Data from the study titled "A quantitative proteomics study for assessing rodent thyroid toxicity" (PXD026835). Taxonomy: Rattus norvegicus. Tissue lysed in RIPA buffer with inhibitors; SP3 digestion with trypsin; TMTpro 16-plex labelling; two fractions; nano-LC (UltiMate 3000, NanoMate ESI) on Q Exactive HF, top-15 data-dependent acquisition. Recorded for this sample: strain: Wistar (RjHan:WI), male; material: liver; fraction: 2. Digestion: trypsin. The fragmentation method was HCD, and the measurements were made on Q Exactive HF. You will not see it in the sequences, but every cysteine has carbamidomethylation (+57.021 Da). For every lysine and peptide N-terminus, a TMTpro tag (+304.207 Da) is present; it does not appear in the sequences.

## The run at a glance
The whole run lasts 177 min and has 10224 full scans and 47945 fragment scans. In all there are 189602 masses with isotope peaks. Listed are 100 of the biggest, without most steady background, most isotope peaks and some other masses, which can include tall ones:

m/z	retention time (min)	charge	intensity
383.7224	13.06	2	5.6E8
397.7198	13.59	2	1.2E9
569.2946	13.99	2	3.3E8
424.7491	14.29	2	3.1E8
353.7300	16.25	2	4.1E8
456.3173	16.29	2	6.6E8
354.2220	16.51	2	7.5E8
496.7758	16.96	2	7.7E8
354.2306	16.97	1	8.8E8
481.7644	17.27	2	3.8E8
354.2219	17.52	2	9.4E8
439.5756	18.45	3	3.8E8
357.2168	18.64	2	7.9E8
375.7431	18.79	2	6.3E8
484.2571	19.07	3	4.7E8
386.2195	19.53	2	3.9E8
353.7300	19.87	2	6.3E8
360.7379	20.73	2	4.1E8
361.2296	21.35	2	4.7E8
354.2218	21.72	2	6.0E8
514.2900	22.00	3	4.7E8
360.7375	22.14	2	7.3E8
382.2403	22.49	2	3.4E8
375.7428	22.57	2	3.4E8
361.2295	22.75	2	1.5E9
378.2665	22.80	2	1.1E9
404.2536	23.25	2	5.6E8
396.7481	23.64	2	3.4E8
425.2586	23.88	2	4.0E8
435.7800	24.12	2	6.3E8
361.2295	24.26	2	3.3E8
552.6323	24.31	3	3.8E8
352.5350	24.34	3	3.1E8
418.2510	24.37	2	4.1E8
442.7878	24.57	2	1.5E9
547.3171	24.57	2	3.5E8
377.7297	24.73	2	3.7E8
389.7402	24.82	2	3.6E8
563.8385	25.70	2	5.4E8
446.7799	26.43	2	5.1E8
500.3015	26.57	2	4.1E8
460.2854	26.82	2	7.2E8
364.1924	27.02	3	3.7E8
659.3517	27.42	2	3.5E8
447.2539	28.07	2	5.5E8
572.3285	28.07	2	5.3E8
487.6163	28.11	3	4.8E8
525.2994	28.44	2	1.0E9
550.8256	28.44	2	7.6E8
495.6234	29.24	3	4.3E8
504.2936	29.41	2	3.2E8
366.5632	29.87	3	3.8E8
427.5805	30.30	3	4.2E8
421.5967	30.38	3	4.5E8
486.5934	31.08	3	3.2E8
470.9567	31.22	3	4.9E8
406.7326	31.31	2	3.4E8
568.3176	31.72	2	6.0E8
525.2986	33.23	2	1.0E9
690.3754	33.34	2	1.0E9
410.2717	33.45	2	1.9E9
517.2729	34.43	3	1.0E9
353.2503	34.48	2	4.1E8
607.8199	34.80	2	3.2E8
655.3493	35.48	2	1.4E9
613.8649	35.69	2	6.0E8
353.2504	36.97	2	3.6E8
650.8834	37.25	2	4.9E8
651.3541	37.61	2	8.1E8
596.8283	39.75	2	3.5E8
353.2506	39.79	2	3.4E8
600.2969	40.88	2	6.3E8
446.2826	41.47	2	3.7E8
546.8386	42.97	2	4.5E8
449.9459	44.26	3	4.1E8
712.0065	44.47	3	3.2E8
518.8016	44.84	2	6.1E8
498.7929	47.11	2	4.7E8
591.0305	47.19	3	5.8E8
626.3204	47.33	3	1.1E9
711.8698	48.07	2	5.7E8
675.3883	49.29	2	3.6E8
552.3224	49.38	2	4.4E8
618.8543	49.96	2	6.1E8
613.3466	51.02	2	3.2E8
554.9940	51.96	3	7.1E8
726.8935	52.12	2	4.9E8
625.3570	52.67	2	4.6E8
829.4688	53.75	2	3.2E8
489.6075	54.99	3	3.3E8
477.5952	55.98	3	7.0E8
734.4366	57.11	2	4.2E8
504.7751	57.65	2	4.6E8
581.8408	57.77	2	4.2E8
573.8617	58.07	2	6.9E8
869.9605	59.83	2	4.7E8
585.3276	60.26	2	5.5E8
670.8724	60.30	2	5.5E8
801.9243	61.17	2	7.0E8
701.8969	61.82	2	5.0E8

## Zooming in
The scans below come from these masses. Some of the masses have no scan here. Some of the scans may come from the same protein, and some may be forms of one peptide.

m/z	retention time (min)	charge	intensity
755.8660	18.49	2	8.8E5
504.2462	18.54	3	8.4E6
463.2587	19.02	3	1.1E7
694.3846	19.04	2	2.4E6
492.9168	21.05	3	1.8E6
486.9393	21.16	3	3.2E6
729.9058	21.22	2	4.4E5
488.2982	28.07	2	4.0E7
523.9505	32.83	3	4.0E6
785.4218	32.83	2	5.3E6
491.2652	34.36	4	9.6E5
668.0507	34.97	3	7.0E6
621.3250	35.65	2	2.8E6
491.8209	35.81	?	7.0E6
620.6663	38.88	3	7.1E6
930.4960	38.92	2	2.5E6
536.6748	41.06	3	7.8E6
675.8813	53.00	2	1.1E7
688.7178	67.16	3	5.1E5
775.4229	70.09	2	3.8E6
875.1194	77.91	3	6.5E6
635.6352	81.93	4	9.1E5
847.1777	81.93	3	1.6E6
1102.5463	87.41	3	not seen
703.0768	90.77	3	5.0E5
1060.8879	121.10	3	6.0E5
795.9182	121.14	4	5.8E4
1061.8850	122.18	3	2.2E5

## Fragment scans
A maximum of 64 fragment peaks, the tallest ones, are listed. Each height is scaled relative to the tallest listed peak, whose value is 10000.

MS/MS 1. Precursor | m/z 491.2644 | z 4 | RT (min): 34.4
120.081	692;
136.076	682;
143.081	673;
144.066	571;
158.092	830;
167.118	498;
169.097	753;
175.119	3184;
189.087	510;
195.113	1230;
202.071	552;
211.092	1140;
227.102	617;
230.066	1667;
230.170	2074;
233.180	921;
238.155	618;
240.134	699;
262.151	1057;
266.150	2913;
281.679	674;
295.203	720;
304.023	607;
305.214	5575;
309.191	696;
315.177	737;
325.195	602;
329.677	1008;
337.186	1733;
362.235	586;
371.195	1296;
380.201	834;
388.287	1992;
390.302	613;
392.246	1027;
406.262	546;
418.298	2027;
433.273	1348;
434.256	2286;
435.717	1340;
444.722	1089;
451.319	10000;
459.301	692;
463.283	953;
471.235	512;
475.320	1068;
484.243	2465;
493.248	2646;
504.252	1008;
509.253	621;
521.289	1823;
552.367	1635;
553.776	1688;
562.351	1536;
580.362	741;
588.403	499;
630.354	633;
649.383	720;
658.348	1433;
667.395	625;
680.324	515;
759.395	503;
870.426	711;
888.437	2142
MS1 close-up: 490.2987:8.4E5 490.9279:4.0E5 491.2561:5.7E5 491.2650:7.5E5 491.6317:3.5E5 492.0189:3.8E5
Peptide candidates:
#1 SEHTEPPAAADTK | 99%
Protein: Na(+)/H(+) exchange regulatory cofactor NHE-RF1 (Nherf1, Q9JJ19)
Fragment annotation: PAA internal at 240.134, PPA internal at 266.150, whole tag at 305.214, y3-H2O++ at 325.195, b3++ at 329.677, PPAA internal at 337.186, b4-H2O++ at 371.195, b4++ at 380.201, b1+ at 392.246, b5-H2O++ at 435.717, b5++ at 444.722, y1+ at 451.319, b6-H2O++ at 484.243, b6++ at 493.248, b2+ at 521.289, y2+ at 552.367, a3+ at 630.354, y3-H2O+ at 649.383, b3+ at 658.348, y3+ at 667.395, b4+ at 759.395, b5-H2O+ at 870.426, b5+ at 888.437

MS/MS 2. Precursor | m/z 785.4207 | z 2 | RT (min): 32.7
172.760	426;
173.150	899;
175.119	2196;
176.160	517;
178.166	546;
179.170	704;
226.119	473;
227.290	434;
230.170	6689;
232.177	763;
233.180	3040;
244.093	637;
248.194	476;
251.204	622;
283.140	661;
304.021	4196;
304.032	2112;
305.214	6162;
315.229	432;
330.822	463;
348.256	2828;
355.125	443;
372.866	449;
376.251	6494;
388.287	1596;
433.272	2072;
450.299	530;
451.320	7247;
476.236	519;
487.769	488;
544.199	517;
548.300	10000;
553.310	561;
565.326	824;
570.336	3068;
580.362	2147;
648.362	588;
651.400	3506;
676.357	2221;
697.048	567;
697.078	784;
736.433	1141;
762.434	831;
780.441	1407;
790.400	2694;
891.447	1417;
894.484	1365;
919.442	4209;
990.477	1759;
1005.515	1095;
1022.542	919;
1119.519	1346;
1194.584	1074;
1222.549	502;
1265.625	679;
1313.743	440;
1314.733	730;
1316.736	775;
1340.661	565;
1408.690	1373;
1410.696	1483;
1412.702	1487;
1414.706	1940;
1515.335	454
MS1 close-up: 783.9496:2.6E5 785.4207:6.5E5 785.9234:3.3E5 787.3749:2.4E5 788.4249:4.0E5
Peptide candidates:
#1 AGDQNEAEK | 99%
Protein: Na(+)/H(+) exchange regulatory cofactor NHE-RF1 (Nherf1, Q9JJ19)
Fragment annotation: DQ internal at 244.093, whole tag at 305.214, a1+ at 348.256, b1+ at 376.251, b2+ at 433.272, y1+ at 451.320, b3+ at 548.300, y2+ at 580.362, a4+ at 648.362, y3+ at 651.400, b4+ at 676.357, y4-H2O+ at 762.434, y4+ at 780.441, b5+ at 790.400, a6+ at 891.447, y5+ at 894.484, b6+ at 919.442, b7+ at 990.477, y6-NH3+ at 1005.515, y6+ at 1022.542, b8+ at 1119.519, y8+ at 1194.584

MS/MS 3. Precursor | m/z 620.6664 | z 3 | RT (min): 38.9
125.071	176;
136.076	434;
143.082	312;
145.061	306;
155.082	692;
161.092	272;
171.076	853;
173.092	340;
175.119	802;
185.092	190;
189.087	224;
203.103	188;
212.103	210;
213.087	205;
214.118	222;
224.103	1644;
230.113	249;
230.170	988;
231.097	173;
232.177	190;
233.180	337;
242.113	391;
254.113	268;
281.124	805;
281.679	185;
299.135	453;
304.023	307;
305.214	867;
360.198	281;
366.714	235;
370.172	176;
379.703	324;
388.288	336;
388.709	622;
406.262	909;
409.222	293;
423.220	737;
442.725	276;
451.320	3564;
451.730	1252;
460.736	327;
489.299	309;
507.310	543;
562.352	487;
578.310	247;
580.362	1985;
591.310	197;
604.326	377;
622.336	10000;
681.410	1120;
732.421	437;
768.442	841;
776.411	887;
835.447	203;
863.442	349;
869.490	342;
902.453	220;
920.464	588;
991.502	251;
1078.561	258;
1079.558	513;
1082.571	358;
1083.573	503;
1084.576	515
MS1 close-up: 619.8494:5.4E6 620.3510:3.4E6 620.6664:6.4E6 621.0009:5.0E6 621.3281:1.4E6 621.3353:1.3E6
Peptide candidates:
#1 TTDPGSGATSTEK | 99%
Protein: Similar to RIKEN cDNA 2010011I20 (Predicted), isoform CRA_a (Fam210b, F7FD17)
Fragment annotation: GS internal at 145.061, PG internal at 155.082, TS-CO internal at 161.092, TS-H2O internal at 171.076, AT internal at 173.092, DP-CO internal at 185.092, TS internal at 189.087, TE-CO internal at 203.103, GAT-H2O internal at 212.103, DP internal at 213.087, PGS-H2O internal at 224.103, GAT internal at 230.113, TE internal at 231.097, PGS internal at 242.113, y2-H2O++ at 281.679, PGSG internal at 299.135, whole tag at 305.214, PGSGA internal at 370.172, b1+ at 406.262, y1+ at 451.320, b2-H2O+ at 489.299, b2+ at 507.310, y2-H2O+ at 562.352, y2+ at 580.362, b3-H2O+ at 604.326, b3+ at 622.336, y3+ at 681.410, y4+ at 768.442, b5+ at 776.411, a6+ at 835.447, b6+ at 863.442, y5+ at 869.490, b7-H2O+ at 902.453, b7+ at 920.464, b8+ at 991.502, y8+ at 1084.576

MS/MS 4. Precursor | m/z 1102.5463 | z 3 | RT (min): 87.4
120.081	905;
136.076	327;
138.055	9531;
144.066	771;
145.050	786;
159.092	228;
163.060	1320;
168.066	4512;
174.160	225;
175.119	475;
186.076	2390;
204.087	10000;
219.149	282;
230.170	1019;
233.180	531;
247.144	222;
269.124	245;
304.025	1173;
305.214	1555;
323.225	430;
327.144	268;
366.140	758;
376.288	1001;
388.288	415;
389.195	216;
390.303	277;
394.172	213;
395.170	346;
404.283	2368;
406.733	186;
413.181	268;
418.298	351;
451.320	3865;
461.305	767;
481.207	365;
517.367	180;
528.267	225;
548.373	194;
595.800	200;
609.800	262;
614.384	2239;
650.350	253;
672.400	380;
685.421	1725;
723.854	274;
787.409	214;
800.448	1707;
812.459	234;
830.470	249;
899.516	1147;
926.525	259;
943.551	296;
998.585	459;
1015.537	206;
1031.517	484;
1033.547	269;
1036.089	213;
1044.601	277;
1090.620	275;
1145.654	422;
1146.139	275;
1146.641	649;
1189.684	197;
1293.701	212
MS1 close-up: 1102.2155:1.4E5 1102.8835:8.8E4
Peptide candidates:
#1 VGPN(HexNAc2Hex5)GTLFVVDAYK with an M+1 precursor | 90%
Protein: Adipocyte plasma membrane-associated protein (Apmap, Q7TP48)
Fragment annotation: F immonium at 120.081, Y immonium at 136.076, ox HexNAc fragment at 138.055, ox HexNAc fragment at 144.066, ox HexNAc-2H2O at 168.066, ox HexNAc-H2O at 186.076, ox HexNAc at 204.087, FV-CO internal at 219.149, FV internal at 247.144, GPN internal at 269.124, whole tag at 305.214, ox HexHexNAc at 366.140, a1+ at 376.288, b1+ at 404.283, y1+ at 451.320, b2+ at 461.305, y2+ at 614.384, b4+ at 672.400, y3+ at 685.421, y4+ at 800.448, b6-H2O+ at 812.459, b6+ at 830.470, y5+ at 899.516, b7-NH3+ at 926.525, b7+ at 943.551, y6+ at 998.585, Y0++ at 1044.601, b8+ at 1090.620, y7+ at 1145.654, Y1++ at 1146.139, Y1++ isotope at 1146.641, b9+ at 1189.684

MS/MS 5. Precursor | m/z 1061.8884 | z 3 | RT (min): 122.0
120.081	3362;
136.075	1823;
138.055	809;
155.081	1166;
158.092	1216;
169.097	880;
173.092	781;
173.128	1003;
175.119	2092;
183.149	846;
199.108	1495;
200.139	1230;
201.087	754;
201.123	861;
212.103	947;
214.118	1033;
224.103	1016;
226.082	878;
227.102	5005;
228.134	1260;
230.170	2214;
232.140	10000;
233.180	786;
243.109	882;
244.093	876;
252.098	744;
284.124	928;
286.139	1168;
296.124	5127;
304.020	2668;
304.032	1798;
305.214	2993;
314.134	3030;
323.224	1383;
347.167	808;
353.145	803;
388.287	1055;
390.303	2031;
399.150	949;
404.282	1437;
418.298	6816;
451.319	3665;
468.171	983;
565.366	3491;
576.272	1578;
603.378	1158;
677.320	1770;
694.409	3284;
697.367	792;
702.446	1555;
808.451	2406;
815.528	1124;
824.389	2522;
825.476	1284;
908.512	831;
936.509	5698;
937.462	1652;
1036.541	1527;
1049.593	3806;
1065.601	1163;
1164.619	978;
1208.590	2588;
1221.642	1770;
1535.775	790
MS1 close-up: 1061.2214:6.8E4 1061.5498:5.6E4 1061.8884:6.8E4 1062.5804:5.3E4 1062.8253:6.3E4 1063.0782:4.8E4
Peptide candidates:
#1 LFENQLN(deam)GPESIVNIGDVLFTGTADGR with an M+2 precursor | 90%
Protein: Adipocyte plasma membrane-associated protein (Apmap, Q7TP48)
Fragment annotation: F immonium at 120.081, GP internal at 155.081, y1-NH3+ at 158.092, TA internal at 173.092, SI-CO internal at 173.128, y1+ at 175.119, PE-CO internal at 199.108, NI-CO internal at 200.139, SI internal at 201.123, VN internal at 214.118, EN-H2O internal at 226.082, PE internal at 227.102, NI internal at 228.134, y2+ at 232.140, NQ internal at 243.109, EN internal at 244.093, GPE internal at 284.124, LN(deam)G internal at 286.139, PES-H2O internal at 296.124, whole tag at 305.214, PES internal at 314.134, y3+ at 347.167, a1+ at 390.303, N(deam)GPE internal at 399.150, b1+ at 418.298, b2+ at 565.366, y6+ at 576.272, y7+ at 677.320, b3+ at 694.409, b4+ at 808.451, y8+ at 824.389, a5+ at 908.512, b5+ at 936.509, y10+ at 1036.541, b6+ at 1049.593, b7+ at 1164.619, y12+ at 1208.590, b8+ at 1221.642

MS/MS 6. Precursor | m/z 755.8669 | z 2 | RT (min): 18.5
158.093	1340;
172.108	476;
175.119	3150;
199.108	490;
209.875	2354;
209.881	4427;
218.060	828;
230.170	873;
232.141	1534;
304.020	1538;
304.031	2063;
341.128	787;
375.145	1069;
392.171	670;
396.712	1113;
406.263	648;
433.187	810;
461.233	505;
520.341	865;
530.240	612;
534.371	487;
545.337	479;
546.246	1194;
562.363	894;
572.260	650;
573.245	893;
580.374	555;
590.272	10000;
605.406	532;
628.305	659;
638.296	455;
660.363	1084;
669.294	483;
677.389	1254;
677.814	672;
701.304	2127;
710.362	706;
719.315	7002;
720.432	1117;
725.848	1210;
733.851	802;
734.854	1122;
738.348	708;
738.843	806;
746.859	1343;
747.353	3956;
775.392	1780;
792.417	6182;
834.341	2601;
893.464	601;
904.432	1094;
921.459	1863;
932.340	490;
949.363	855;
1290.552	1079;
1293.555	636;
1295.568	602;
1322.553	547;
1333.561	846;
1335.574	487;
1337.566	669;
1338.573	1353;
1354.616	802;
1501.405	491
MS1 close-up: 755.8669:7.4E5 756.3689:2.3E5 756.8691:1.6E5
Peptide candidates:
#1 TRDDEPTCGR | 99%
Protein: Adipocyte plasma membrane-associated protein (Apmap, Q7TP48)
Fragment annotation: y1-NH3+ at 158.093, y1+ at 175.119, PT internal at 199.108, CG internal at 218.060, y2+ at 232.141, y3-NH3+ at 375.145, y3+ at 392.171, b1+ at 406.263, b5++ at 461.233, a2+ at 534.371, b2-NH3+ at 545.337, b2+ at 562.363, y5-H2O+ at 572.260, y5-NH3+ at 573.245, y5+ at 590.272, b3-NH3+ at 660.363, b3+ at 677.389, y6-H2O+ at 701.304, y6+ at 719.315, precursor-H2O++ at 746.859, precursor-NH3++ at 747.353, b4-NH3+ at 775.392, b4+ at 792.417, y7+ at 834.341, a5+ at 893.464, b5-NH3+ at 904.432, b5+ at 921.459, y8-NH3+ at 932.340, y8+ at 949.363

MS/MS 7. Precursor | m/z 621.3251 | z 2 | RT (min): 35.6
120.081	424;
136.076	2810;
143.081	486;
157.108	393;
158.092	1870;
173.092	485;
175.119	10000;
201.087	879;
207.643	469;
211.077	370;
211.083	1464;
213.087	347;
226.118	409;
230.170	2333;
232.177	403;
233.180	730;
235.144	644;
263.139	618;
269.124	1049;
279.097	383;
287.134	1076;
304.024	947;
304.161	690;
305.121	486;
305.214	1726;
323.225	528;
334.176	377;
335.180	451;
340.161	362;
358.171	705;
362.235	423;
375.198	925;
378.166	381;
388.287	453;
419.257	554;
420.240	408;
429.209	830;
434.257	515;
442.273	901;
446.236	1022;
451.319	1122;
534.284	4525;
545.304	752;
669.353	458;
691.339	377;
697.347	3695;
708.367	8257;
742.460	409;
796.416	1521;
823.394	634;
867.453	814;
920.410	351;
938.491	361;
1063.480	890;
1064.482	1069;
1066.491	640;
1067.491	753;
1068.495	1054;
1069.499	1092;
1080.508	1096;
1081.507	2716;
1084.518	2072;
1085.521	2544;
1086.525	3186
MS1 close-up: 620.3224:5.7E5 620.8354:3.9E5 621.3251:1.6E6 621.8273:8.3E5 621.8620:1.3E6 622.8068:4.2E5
Peptide candidates:
#1 NDYVAAER | 99%
Protein: Gamma-soluble NSF attachment protein (Napg, A6IXL2)
Fragment annotation: Y immonium at 136.076, AA internal at 143.081, y1-H2O+ at 157.108, y1-NH3+ at 158.092, AE-CO internal at 173.092, y1+ at 175.119, AE internal at 201.087, YV-CO internal at 235.144, YV internal at 263.139, DY internal at 279.097, y2-NH3+ at 287.134, y2+ at 304.161, whole tag at 305.214, YVA internal at 334.176, y3-NH3+ at 358.171, y3+ at 375.198, DYV internal at 378.166, b1+ at 419.257, y4-NH3+ at 429.209, y4+ at 446.236, b2+ at 534.284, y5+ at 545.304, a3+ at 669.353, y6-NH3+ at 691.339, b3+ at 697.347, y6+ at 708.367, b4+ at 796.416, y7+ at 823.394, b5+ at 867.453, b6+ at 938.491

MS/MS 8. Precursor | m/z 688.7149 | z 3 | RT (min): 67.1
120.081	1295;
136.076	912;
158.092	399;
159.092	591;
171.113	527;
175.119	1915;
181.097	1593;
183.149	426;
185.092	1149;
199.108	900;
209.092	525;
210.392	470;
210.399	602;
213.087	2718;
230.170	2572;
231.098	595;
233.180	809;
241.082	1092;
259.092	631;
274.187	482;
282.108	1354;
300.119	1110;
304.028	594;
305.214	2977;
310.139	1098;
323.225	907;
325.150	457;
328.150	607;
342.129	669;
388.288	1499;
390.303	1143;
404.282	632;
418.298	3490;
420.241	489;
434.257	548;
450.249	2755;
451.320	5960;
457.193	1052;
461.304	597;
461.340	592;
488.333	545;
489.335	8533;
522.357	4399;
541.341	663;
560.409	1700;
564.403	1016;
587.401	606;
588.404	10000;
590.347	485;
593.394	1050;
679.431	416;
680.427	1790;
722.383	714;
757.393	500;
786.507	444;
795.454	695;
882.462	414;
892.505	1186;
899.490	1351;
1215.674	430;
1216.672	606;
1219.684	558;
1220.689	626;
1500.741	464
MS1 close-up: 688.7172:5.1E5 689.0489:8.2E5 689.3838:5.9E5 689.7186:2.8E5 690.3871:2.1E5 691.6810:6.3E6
Peptide candidates:
#1 PRPEDIVNCDLK | 65%
Protein: Alpha-parvin (Parva, Q9HB97), if the peptide is right
Fragment annotation: whole tag at 305.214, b5++ at 450.249, y1+ at 451.320, b2-NH3+ at 541.341, y2+ at 564.403, y3+ at 679.431, b5-NH3+ at 882.462, b5+ at 899.490, b10+ at 1500.741

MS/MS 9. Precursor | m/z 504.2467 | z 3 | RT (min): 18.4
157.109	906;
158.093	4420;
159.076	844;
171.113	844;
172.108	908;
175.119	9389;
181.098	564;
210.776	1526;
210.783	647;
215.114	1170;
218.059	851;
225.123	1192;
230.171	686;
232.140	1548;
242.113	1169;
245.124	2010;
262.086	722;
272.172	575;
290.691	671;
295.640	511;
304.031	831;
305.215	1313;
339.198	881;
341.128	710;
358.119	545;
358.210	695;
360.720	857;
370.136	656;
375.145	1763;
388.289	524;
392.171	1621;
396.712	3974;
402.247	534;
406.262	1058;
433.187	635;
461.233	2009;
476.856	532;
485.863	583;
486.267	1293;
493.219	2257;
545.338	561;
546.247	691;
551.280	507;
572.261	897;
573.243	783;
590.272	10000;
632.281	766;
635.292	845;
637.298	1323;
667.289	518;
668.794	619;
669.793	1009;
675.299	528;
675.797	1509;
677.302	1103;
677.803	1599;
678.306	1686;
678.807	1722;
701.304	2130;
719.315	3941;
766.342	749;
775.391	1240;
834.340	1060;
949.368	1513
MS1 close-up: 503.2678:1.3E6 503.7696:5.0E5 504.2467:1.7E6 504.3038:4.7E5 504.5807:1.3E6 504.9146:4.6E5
The same neutral mass as scan 6, in a different charge state and at about the same time. Recurring here: scan 6's b5++, y1+, y2+, y3+, y5+, y6+, y7+ and y8+.
Peptide candidates:
#1 TRDDEPTCGR | 99%
Protein: Adipocyte plasma membrane-associated protein (Apmap, Q7TP48)
Fragment annotation: y1-H2O+ at 157.109, y1-NH3+ at 158.093, y1+ at 175.119, y2-NH3+ at 215.114, CG internal at 218.059, y2+ at 232.140, TC internal at 262.086, y5++ at 295.640, whole tag at 305.215, b3++ at 339.198, y3-NH3+ at 375.145, y3+ at 392.171, b4++ at 396.712, b1+ at 406.262, b5++ at 461.233, y4+ at 493.219, b2-NH3+ at 545.338, b7-H2O++ at 551.280, y5-H2O+ at 572.261, y5-NH3+ at 573.243, y5+ at 590.272, y6-H2O+ at 701.304, y6+ at 719.315, b4-NH3+ at 775.391, y7+ at 834.340, y8+ at 949.368

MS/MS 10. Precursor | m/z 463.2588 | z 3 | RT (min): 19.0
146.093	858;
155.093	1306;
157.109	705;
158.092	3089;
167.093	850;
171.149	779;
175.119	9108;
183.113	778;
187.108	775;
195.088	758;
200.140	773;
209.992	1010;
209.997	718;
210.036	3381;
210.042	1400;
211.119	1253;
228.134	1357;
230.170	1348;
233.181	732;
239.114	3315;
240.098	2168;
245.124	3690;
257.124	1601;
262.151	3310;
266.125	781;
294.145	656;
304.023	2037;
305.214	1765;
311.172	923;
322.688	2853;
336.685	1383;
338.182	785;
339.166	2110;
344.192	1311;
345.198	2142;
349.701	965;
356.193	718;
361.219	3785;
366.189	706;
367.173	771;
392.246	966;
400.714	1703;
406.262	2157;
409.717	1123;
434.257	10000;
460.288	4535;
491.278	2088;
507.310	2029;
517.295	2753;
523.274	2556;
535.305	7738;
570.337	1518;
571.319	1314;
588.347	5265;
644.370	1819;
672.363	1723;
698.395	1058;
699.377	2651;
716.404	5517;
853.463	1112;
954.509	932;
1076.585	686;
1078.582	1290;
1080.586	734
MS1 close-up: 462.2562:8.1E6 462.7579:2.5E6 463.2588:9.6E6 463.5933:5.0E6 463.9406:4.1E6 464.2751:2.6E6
Peptide candidates:
#1 ETHQQVVSR | 99%
Protein: Na(+)/H(+) exchange regulatory cofactor NHE-RF1 (Nherf1, Q9JJ19)
Fragment annotation: y1-H2O+ at 157.109, y1-NH3+ at 158.092, y1+ at 175.119, VS internal at 187.108, QV-CO internal at 200.140, TH-CO internal at 211.119, QV internal at 228.134, TH internal at 239.114, y2-NH3+ at 245.124, QQ internal at 257.124, y2+ at 262.151, HQ internal at 266.125, whole tag at 305.214, b3++ at 336.685, y3-NH3+ at 344.192, y6-H2O++ at 349.701, QQV internal at 356.193, y3+ at 361.219, THQ internal at 367.173, b4++ at 400.714, a1+ at 406.262, b1+ at 434.257, y4+ at 460.288, a2+ at 507.310, b2-H2O+ at 517.295, b2+ at 535.305, y5-H2O+ at 570.337, y5-NH3+ at 571.319, y5+ at 588.347, a3+ at 644.370, b3+ at 672.363, y6-H2O+ at 698.395, y6-NH3+ at 699.377, y6+ at 716.404, y7+ at 853.463, y8+ at 954.509

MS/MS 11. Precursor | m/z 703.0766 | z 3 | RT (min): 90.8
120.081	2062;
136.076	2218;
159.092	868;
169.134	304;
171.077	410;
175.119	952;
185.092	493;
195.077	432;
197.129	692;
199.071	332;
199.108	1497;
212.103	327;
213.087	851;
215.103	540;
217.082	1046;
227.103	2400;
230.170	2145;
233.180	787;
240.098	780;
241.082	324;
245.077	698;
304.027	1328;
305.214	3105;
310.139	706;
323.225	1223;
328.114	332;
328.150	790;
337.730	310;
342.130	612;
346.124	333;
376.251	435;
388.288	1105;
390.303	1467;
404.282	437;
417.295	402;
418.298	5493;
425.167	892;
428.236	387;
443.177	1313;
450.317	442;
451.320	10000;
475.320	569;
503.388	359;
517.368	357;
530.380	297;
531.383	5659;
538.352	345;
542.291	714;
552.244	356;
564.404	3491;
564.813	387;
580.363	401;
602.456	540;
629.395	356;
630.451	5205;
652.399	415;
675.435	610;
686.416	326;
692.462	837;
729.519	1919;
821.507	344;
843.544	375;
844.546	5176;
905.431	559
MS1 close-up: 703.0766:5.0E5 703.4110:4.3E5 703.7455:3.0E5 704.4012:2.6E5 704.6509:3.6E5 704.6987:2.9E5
Peptide candidates:
#1 LLVVDPETDEQLK | 99%
Protein: Na(+)/H(+) exchange regulatory cofactor NHE-RF1 (Nherf1, Q9JJ19)
Fragment annotation: DP-CO internal at 185.092, TD-H2O internal at 199.071, PE-CO internal at 199.108, DP internal at 213.087, VD internal at 215.103, TD internal at 217.082, PE internal at 227.103, DE internal at 245.077, whole tag at 305.214, PET-H2O internal at 310.139, ETD-H2O internal at 328.114, PET internal at 328.150, DPE internal at 342.130, ETD internal at 346.124, a1+ at 390.303, b1+ at 418.298, DPET internal at 443.177, y1+ at 451.320, a2+ at 503.388, b2+ at 531.383, y2+ at 564.404, a3+ at 602.456, b3+ at 630.451, y3-NH3+ at 675.435, y3+ at 692.462, b4+ at 729.519, y4+ at 821.507, b5+ at 844.546

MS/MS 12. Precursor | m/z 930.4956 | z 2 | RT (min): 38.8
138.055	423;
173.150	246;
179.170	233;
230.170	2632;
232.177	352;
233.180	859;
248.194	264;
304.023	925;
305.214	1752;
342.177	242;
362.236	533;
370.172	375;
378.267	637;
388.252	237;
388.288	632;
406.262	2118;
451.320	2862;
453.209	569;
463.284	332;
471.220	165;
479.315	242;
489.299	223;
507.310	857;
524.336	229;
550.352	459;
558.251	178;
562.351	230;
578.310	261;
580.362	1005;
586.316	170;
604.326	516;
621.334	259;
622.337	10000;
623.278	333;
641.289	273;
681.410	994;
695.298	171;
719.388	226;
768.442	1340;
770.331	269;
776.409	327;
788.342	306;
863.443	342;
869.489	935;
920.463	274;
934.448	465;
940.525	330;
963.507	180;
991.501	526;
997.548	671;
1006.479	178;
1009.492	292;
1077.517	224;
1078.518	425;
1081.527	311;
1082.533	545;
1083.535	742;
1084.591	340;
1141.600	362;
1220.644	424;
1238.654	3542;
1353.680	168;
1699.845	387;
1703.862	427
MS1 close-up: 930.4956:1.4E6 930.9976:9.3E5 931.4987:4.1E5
Same neutral mass as scan 3, in a different charge state and at about the same time. Recurring here: scan 3's b6+, b7+, b8+, y1+, y2+, y3+, y4+ and y5+.
Peptide candidates:
#1 TTDPGSGATSTEK | 99%
Protein: Similar to RIKEN cDNA 2010011I20 (Predicted), isoform CRA_a (Fam210b, F7FD17)
Fragment annotation: whole tag at 305.214, PGSGA internal at 370.172, a1+ at 378.267, b1+ at 406.262, y1+ at 451.320, PGSGAT internal at 471.220, a2+ at 479.315, b2-H2O+ at 489.299, b2+ at 507.310, y2-H2O+ at 562.351, y2+ at 580.362, b3-H2O+ at 604.326, b3+ at 622.337, y3+ at 681.410, b4+ at 719.388, y4+ at 768.442, b5+ at 776.409, b6+ at 863.443, y5+ at 869.489, b7+ at 920.463, y6+ at 940.525, a8+ at 963.507, b8+ at 991.501, y7+ at 997.548, y9+ at 1141.600, y10-H2O+ at 1220.644, y10+ at 1238.654, y11+ at 1353.680

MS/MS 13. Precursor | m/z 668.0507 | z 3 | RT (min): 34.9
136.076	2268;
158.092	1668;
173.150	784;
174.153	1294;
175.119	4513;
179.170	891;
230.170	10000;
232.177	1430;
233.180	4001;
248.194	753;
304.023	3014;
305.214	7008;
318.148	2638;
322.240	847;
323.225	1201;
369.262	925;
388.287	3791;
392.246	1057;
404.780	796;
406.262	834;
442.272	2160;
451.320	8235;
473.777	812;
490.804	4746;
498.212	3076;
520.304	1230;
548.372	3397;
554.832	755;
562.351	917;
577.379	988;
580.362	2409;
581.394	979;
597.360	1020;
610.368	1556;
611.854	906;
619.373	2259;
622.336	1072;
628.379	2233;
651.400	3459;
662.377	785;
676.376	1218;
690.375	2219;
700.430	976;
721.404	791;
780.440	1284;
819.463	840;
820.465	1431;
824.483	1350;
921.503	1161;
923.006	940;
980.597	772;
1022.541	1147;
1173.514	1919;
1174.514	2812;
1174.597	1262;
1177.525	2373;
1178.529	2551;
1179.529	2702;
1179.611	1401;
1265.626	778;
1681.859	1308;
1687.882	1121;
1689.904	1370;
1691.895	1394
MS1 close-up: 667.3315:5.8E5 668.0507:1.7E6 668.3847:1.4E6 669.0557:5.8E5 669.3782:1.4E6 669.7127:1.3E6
Relative to scan 2, this peptide measures about 432.30 Da heavier. Shared peaks include scan 2's y1+, y2+, y3+, y4+ and y6+. Shifted by that mass: scan 2's b3+ to 980.597 (b4+ here).
Peptide candidates:
#1 KAGDQNEAEK | 99%
Protein: Na(+)/H(+) exchange regulatory cofactor NHE-RF1 (Nherf1, Q9JJ19)
Fragment annotation: whole tag at 305.214, b1++ at 369.262, b2++ at 404.780, y1+ at 451.320, b4++ at 490.804, b5++ at 554.832, y2-H2O+ at 562.351, y2+ at 580.362, b6++ at 611.854, y3+ at 651.400, precursor-NH3+++ at 662.377, b7++ at 676.376, y4+ at 780.440, b4+ at 980.597, y6+ at 1022.541, y9+ at 1265.626

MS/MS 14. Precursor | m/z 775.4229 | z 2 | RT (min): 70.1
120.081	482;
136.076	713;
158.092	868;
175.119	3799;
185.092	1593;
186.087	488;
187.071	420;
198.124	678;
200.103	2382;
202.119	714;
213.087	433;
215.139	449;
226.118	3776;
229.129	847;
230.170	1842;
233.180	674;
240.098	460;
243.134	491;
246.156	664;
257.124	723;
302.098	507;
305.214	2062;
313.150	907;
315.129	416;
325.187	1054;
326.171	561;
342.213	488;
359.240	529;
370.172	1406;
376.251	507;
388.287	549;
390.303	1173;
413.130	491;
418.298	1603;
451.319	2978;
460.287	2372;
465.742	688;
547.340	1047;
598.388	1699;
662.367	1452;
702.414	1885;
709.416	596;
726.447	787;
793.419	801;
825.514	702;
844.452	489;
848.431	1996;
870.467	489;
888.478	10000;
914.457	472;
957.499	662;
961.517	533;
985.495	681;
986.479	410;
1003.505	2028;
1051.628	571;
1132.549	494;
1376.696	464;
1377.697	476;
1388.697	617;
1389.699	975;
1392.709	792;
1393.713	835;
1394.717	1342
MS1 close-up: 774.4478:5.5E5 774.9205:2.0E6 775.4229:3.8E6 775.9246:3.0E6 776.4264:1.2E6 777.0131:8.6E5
Peptide candidates:
#1 LEN(deam)GEIETIAR | 99%
Protein: Adipocyte plasma membrane-associated protein (Apmap, Q7TP48)
Fragment annotation: y1-NH3+ at 158.092, y1+ at 175.119, GE internal at 187.071, TI internal at 215.139, y2-NH3+ at 229.129, EI internal at 243.134, y2+ at 246.156, EN(deam)G internal at 302.098, whole tag at 305.214, y3-NH3+ at 342.213, y3+ at 359.240, a1+ at 390.303, b1+ at 418.298, y4+ at 460.287, b2+ at 547.340, b3+ at 662.367, y6+ at 702.414, b5+ at 848.431, y8-H2O+ at 870.467, y8+ at 888.478, b6+ at 961.517, y9-H2O+ at 985.495, y9-NH3+ at 986.479, y9+ at 1003.505, y10+ at 1132.549

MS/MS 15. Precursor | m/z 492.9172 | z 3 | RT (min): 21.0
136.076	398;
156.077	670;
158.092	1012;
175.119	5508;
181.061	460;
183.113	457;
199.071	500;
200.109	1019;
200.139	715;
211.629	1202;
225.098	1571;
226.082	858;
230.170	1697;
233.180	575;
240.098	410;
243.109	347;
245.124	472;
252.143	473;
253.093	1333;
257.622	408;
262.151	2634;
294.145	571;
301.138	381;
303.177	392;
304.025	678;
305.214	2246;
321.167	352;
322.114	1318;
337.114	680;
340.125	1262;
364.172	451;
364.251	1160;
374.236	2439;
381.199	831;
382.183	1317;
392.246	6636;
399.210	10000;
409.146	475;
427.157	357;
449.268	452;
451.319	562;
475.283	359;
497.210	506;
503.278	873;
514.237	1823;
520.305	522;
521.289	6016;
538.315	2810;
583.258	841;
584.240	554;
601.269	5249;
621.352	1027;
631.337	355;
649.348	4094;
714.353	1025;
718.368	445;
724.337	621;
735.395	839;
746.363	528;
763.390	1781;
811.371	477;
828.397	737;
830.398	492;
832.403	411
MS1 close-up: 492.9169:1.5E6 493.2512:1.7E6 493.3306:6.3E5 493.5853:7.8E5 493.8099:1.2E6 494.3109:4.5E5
Peptide candidates:
#1 SEQNLSDHSR | 99%
Protein: Phytanoyl-CoA dioxygenase domain-containing protein 1 (Phyhd1, Q5BJP9)
Fragment annotation: y1-NH3+ at 158.092, y1+ at 175.119, y3++ at 200.109, HS internal at 225.098, QN internal at 243.109, y2-NH3+ at 245.124, DH internal at 253.093, y4++ at 257.622, y2+ at 262.151, y5++ at 301.138, whole tag at 305.214, SDH-H2O internal at 322.114, SDH internal at 340.125, a1+ at 364.251, y3-H2O+ at 381.199, y3-NH3+ at 382.183, b1+ at 392.246, y3+ at 399.210, SDHS internal at 427.157, y4-NH3+ at 497.210, b2-H2O+ at 503.278, y4+ at 514.237, b2+ at 521.289, y5-H2O+ at 583.258, y5-NH3+ at 584.240, y5+ at 601.269, a3+ at 621.352, b3-H2O+ at 631.337, b3+ at 649.348, y6+ at 714.353, a4+ at 735.395, b4-NH3+ at 746.363, b4+ at 763.390, y7-NH3+ at 811.371, y7+ at 828.397

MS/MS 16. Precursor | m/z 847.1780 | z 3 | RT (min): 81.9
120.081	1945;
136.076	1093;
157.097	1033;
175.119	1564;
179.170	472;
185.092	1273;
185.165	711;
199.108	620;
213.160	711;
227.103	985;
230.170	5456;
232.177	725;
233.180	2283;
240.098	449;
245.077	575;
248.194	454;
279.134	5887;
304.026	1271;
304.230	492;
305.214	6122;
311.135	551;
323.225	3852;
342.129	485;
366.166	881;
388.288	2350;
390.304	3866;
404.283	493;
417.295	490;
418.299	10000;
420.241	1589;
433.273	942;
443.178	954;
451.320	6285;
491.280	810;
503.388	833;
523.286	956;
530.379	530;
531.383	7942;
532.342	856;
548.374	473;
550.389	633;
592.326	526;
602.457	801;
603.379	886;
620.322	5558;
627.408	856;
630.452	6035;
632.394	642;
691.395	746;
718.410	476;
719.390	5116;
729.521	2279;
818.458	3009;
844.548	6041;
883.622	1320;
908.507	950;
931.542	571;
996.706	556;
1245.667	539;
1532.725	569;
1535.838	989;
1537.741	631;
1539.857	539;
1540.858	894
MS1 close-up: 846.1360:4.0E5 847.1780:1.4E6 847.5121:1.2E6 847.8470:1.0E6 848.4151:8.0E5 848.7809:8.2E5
Relative to scan 11, the neutral mass is about 432.30 Da heavier. Shared peaks include scan 11's b1+, b2+, b3+, b4+, b5+ and y1+. Moved by the same mass: scan 11's y2+ to 996.706 (y3+ here).
Peptide candidates:
#1 LLVVDPETDEQLKK | 99%
Protein: Na(+)/H(+) exchange regulatory cofactor NHE-RF1 (Nherf1, Q9JJ19)
Fragment annotation: whole tag at 305.214, DPE internal at 342.129, a1+ at 390.304, b1+ at 418.299, DPET internal at 443.178, y1+ at 451.320, a2+ at 503.388, b2+ at 531.383, a3+ at 602.457, y5++ at 627.408, b3+ at 630.452, b4+ at 729.521, b5+ at 844.548, y2+ at 883.622, y3+ at 996.706

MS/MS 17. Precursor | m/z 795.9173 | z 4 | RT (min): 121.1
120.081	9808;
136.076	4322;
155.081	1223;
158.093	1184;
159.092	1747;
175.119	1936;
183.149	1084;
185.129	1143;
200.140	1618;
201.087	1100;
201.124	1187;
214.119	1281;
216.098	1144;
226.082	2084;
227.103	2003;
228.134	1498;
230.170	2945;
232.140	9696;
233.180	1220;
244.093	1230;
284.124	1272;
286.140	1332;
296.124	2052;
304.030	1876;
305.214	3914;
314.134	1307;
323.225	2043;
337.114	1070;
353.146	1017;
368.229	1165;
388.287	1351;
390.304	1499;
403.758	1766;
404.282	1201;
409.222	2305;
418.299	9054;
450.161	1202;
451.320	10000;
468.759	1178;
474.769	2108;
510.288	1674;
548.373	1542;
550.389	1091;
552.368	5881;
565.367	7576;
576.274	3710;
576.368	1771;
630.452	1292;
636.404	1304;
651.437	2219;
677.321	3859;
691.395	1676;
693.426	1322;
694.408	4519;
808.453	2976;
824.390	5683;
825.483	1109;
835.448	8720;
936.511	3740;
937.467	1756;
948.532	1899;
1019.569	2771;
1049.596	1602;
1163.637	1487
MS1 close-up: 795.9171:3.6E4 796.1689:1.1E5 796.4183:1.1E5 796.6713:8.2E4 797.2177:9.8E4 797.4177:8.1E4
Peptide candidates:
#1 LFENQLNGPESIVNIGDVLFTGTADGR | 99%
Protein: Adipocyte plasma membrane-associated protein (Apmap, Q7TP48)
Fragment annotation: F immonium at 120.081, GP internal at 155.081, y1-NH3+ at 158.093, y1+ at 175.119, LN-CO internal at 200.140, SI internal at 201.124, VN internal at 214.119, EN-CO internal at 216.098, EN-H2O internal at 226.082, PE internal at 227.103, LN internal at 228.134, y2+ at 232.140, EN internal at 244.093, GPE internal at 284.124, IGD internal at 286.140, PES-H2O internal at 296.124, whole tag at 305.214, PES internal at 314.134, a1+ at 390.304, b1+ at 418.299, b2+ at 565.367, y6+ at 576.274, y7+ at 677.321, b3+ at 694.408, b4+ at 808.453, y8+ at 824.390, b5+ at 936.511, y9+ at 937.467, b6+ at 1049.596, b7+ at 1163.637

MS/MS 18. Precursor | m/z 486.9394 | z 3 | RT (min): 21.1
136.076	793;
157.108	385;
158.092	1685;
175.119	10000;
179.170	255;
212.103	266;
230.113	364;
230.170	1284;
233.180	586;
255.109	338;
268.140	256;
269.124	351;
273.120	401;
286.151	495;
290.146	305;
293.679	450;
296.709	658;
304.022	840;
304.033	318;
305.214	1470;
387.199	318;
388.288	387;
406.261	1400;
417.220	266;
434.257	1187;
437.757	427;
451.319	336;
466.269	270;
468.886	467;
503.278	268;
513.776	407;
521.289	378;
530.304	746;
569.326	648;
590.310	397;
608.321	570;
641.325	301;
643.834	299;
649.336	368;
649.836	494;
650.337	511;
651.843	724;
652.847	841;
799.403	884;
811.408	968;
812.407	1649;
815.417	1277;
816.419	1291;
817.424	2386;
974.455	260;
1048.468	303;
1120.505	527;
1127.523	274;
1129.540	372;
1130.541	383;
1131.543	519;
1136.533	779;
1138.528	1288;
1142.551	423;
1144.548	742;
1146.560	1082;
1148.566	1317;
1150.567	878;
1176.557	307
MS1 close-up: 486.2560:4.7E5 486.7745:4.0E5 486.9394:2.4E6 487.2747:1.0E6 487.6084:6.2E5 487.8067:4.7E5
Peptide candidates:
#1 ESSEKDR | 95%
Protein: RNA-binding protein with serine-rich domain 1 (Rnps1, A0A8I6AF86)
Fragment annotation: y1-H2O+ at 157.108, y1-NH3+ at 158.092, y1+ at 175.119, y2-NH3+ at 273.120, y2+ at 290.146, whole tag at 305.214, a1+ at 406.261, b1+ at 434.257, b2-H2O+ at 503.278, b2+ at 521.289, b3-H2O+ at 590.310, b3+ at 608.321

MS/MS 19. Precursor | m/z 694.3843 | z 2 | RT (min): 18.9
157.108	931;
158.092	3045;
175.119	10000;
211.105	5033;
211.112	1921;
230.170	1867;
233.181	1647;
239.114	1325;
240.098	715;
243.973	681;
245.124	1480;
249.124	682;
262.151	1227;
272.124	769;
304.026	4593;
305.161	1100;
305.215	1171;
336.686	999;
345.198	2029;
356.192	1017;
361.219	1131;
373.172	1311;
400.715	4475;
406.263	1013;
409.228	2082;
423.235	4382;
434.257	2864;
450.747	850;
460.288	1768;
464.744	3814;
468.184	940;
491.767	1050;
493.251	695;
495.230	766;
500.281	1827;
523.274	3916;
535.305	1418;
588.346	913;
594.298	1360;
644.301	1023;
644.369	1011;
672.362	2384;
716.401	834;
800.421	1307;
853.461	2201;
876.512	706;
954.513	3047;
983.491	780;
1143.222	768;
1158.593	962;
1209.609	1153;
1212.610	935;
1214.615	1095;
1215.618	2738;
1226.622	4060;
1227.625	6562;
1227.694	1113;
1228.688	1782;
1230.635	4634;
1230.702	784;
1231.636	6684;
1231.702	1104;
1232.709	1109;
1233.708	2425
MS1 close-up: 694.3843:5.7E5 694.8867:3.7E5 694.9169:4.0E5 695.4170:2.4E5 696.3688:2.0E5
Same neutral mass as scan 10, in a different charge state and at about the same time. Shared peaks include that scan's y1+, y2+, y3+, y4+, y5+, y6+, y7+ and y8+.
Peptide candidates:
#1 ETHQQVVSR | 99%
Protein: Na(+)/H(+) exchange regulatory cofactor NHE-RF1 (Nherf1, Q9JJ19)
Fragment annotation: y1-H2O+ at 157.108, y1-NH3+ at 158.092, y1+ at 175.119, y2-NH3+ at 245.124, y2+ at 262.151, whole tag at 305.215, QQV internal at 356.192, y3+ at 361.219, b4++ at 400.715, a1+ at 406.263, b1+ at 434.257, y4+ at 460.288, b5++ at 464.744, HQQV internal at 493.251, THQQ internal at 495.230, b2+ at 535.305, y5+ at 588.346, a3+ at 644.369, b3+ at 672.362, y6+ at 716.401, b4+ at 800.421, y7+ at 853.461, y8+ at 954.513

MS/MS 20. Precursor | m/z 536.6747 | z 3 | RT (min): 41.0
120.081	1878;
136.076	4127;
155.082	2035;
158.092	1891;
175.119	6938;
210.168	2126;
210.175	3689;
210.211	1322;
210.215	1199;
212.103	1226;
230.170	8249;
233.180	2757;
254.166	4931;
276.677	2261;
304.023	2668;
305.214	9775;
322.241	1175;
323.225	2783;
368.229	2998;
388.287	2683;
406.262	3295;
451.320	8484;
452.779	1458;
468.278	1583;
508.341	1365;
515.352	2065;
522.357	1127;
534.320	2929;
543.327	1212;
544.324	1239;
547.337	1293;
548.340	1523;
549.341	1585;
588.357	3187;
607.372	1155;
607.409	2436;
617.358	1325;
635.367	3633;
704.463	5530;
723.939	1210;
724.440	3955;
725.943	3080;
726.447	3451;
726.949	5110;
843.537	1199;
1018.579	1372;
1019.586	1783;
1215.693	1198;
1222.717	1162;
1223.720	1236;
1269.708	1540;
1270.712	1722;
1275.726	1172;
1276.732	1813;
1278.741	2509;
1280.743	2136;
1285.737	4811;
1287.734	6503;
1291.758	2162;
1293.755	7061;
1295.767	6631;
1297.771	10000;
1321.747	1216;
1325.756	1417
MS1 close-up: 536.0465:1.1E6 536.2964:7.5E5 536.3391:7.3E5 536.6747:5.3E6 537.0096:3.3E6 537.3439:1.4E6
Peptide candidates:
#1 TVQIASRPK | 45%
Protein: RNA-binding protein with serine-rich domain 1 (Rnps1, A0A8I6AF86), if the peptide is right
Fragment annotation: whole tag at 305.214, b1+ at 406.262, y1+ at 451.320, y3+ at 704.463

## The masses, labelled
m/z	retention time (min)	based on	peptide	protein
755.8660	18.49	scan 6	TRDDEPTCGR	Apmap
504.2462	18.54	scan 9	TRDDEPTCGR	Apmap
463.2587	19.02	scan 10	ETHQQVVSR	Nherf1
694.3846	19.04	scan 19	ETHQQVVSR	Nherf1
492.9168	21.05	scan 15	SEQNLSDHSR	Phyhd1
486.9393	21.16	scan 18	ESSEKDR	Rnps1
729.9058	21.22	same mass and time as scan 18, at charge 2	ESSEKDR	Rnps1
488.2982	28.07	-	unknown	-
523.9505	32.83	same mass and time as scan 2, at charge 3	AGDQNEAEK	Nherf1
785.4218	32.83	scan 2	AGDQNEAEK	Nherf1
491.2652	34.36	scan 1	SEHTEPPAAADTK	Nherf1
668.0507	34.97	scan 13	KAGDQNEAEK	Nherf1
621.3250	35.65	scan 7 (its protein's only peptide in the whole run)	NDYVAAER	Napg (rests on one peptide)
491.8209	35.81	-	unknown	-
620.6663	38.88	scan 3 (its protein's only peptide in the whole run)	TTDPGSGATSTEK	Fam210b (rests on one peptide)
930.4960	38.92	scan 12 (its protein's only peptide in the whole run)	TTDPGSGATSTEK	Fam210b (rests on one peptide)
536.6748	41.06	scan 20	TVQIASRPK (only a guess)	Rnps1, if the peptide is right
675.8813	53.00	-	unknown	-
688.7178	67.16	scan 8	PRPEDIVNCDLK (uncertain)	Parva, if the peptide is right
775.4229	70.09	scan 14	LEN(deam)GEIETIAR	Apmap
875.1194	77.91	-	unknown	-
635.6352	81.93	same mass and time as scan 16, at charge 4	LLVVDPETDEQLKK	Nherf1
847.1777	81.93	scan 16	LLVVDPETDEQLKK	Nherf1
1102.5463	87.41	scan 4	VGPN(HexNAc2Hex5)GTLFVVDAYK with an M+1 precursor	Apmap
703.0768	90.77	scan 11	LLVVDPETDEQLK	Nherf1
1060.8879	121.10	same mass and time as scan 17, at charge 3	LFENQLNGPESIVNIGDVLFTGTADGR	Apmap
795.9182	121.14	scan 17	LFENQLNGPESIVNIGDVLFTGTADGR	Apmap
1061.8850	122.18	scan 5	LFENQLN(deam)GPESIVNIGDVLFTGTADGR with an M+2 precursor	Apmap

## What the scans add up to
- Scans 1, 2, 10, 11, 13, 16 and 19: 6 peptides of Na(+)/H(+) exchange regulatory cofactor NHE-RF1 (Nherf1, Q9JJ19). These scans cover residues 70-78, 88-101 and 117-139 of its 356 residues.
- Scans 4, 5, 6, 9, 14 and 17: 4 peptides of Adipocyte plasma membrane-associated protein (Apmap, Q7TP48). These scans cover residues 54-80, 84-94, 102-111 and 117-130 of its 376 residues.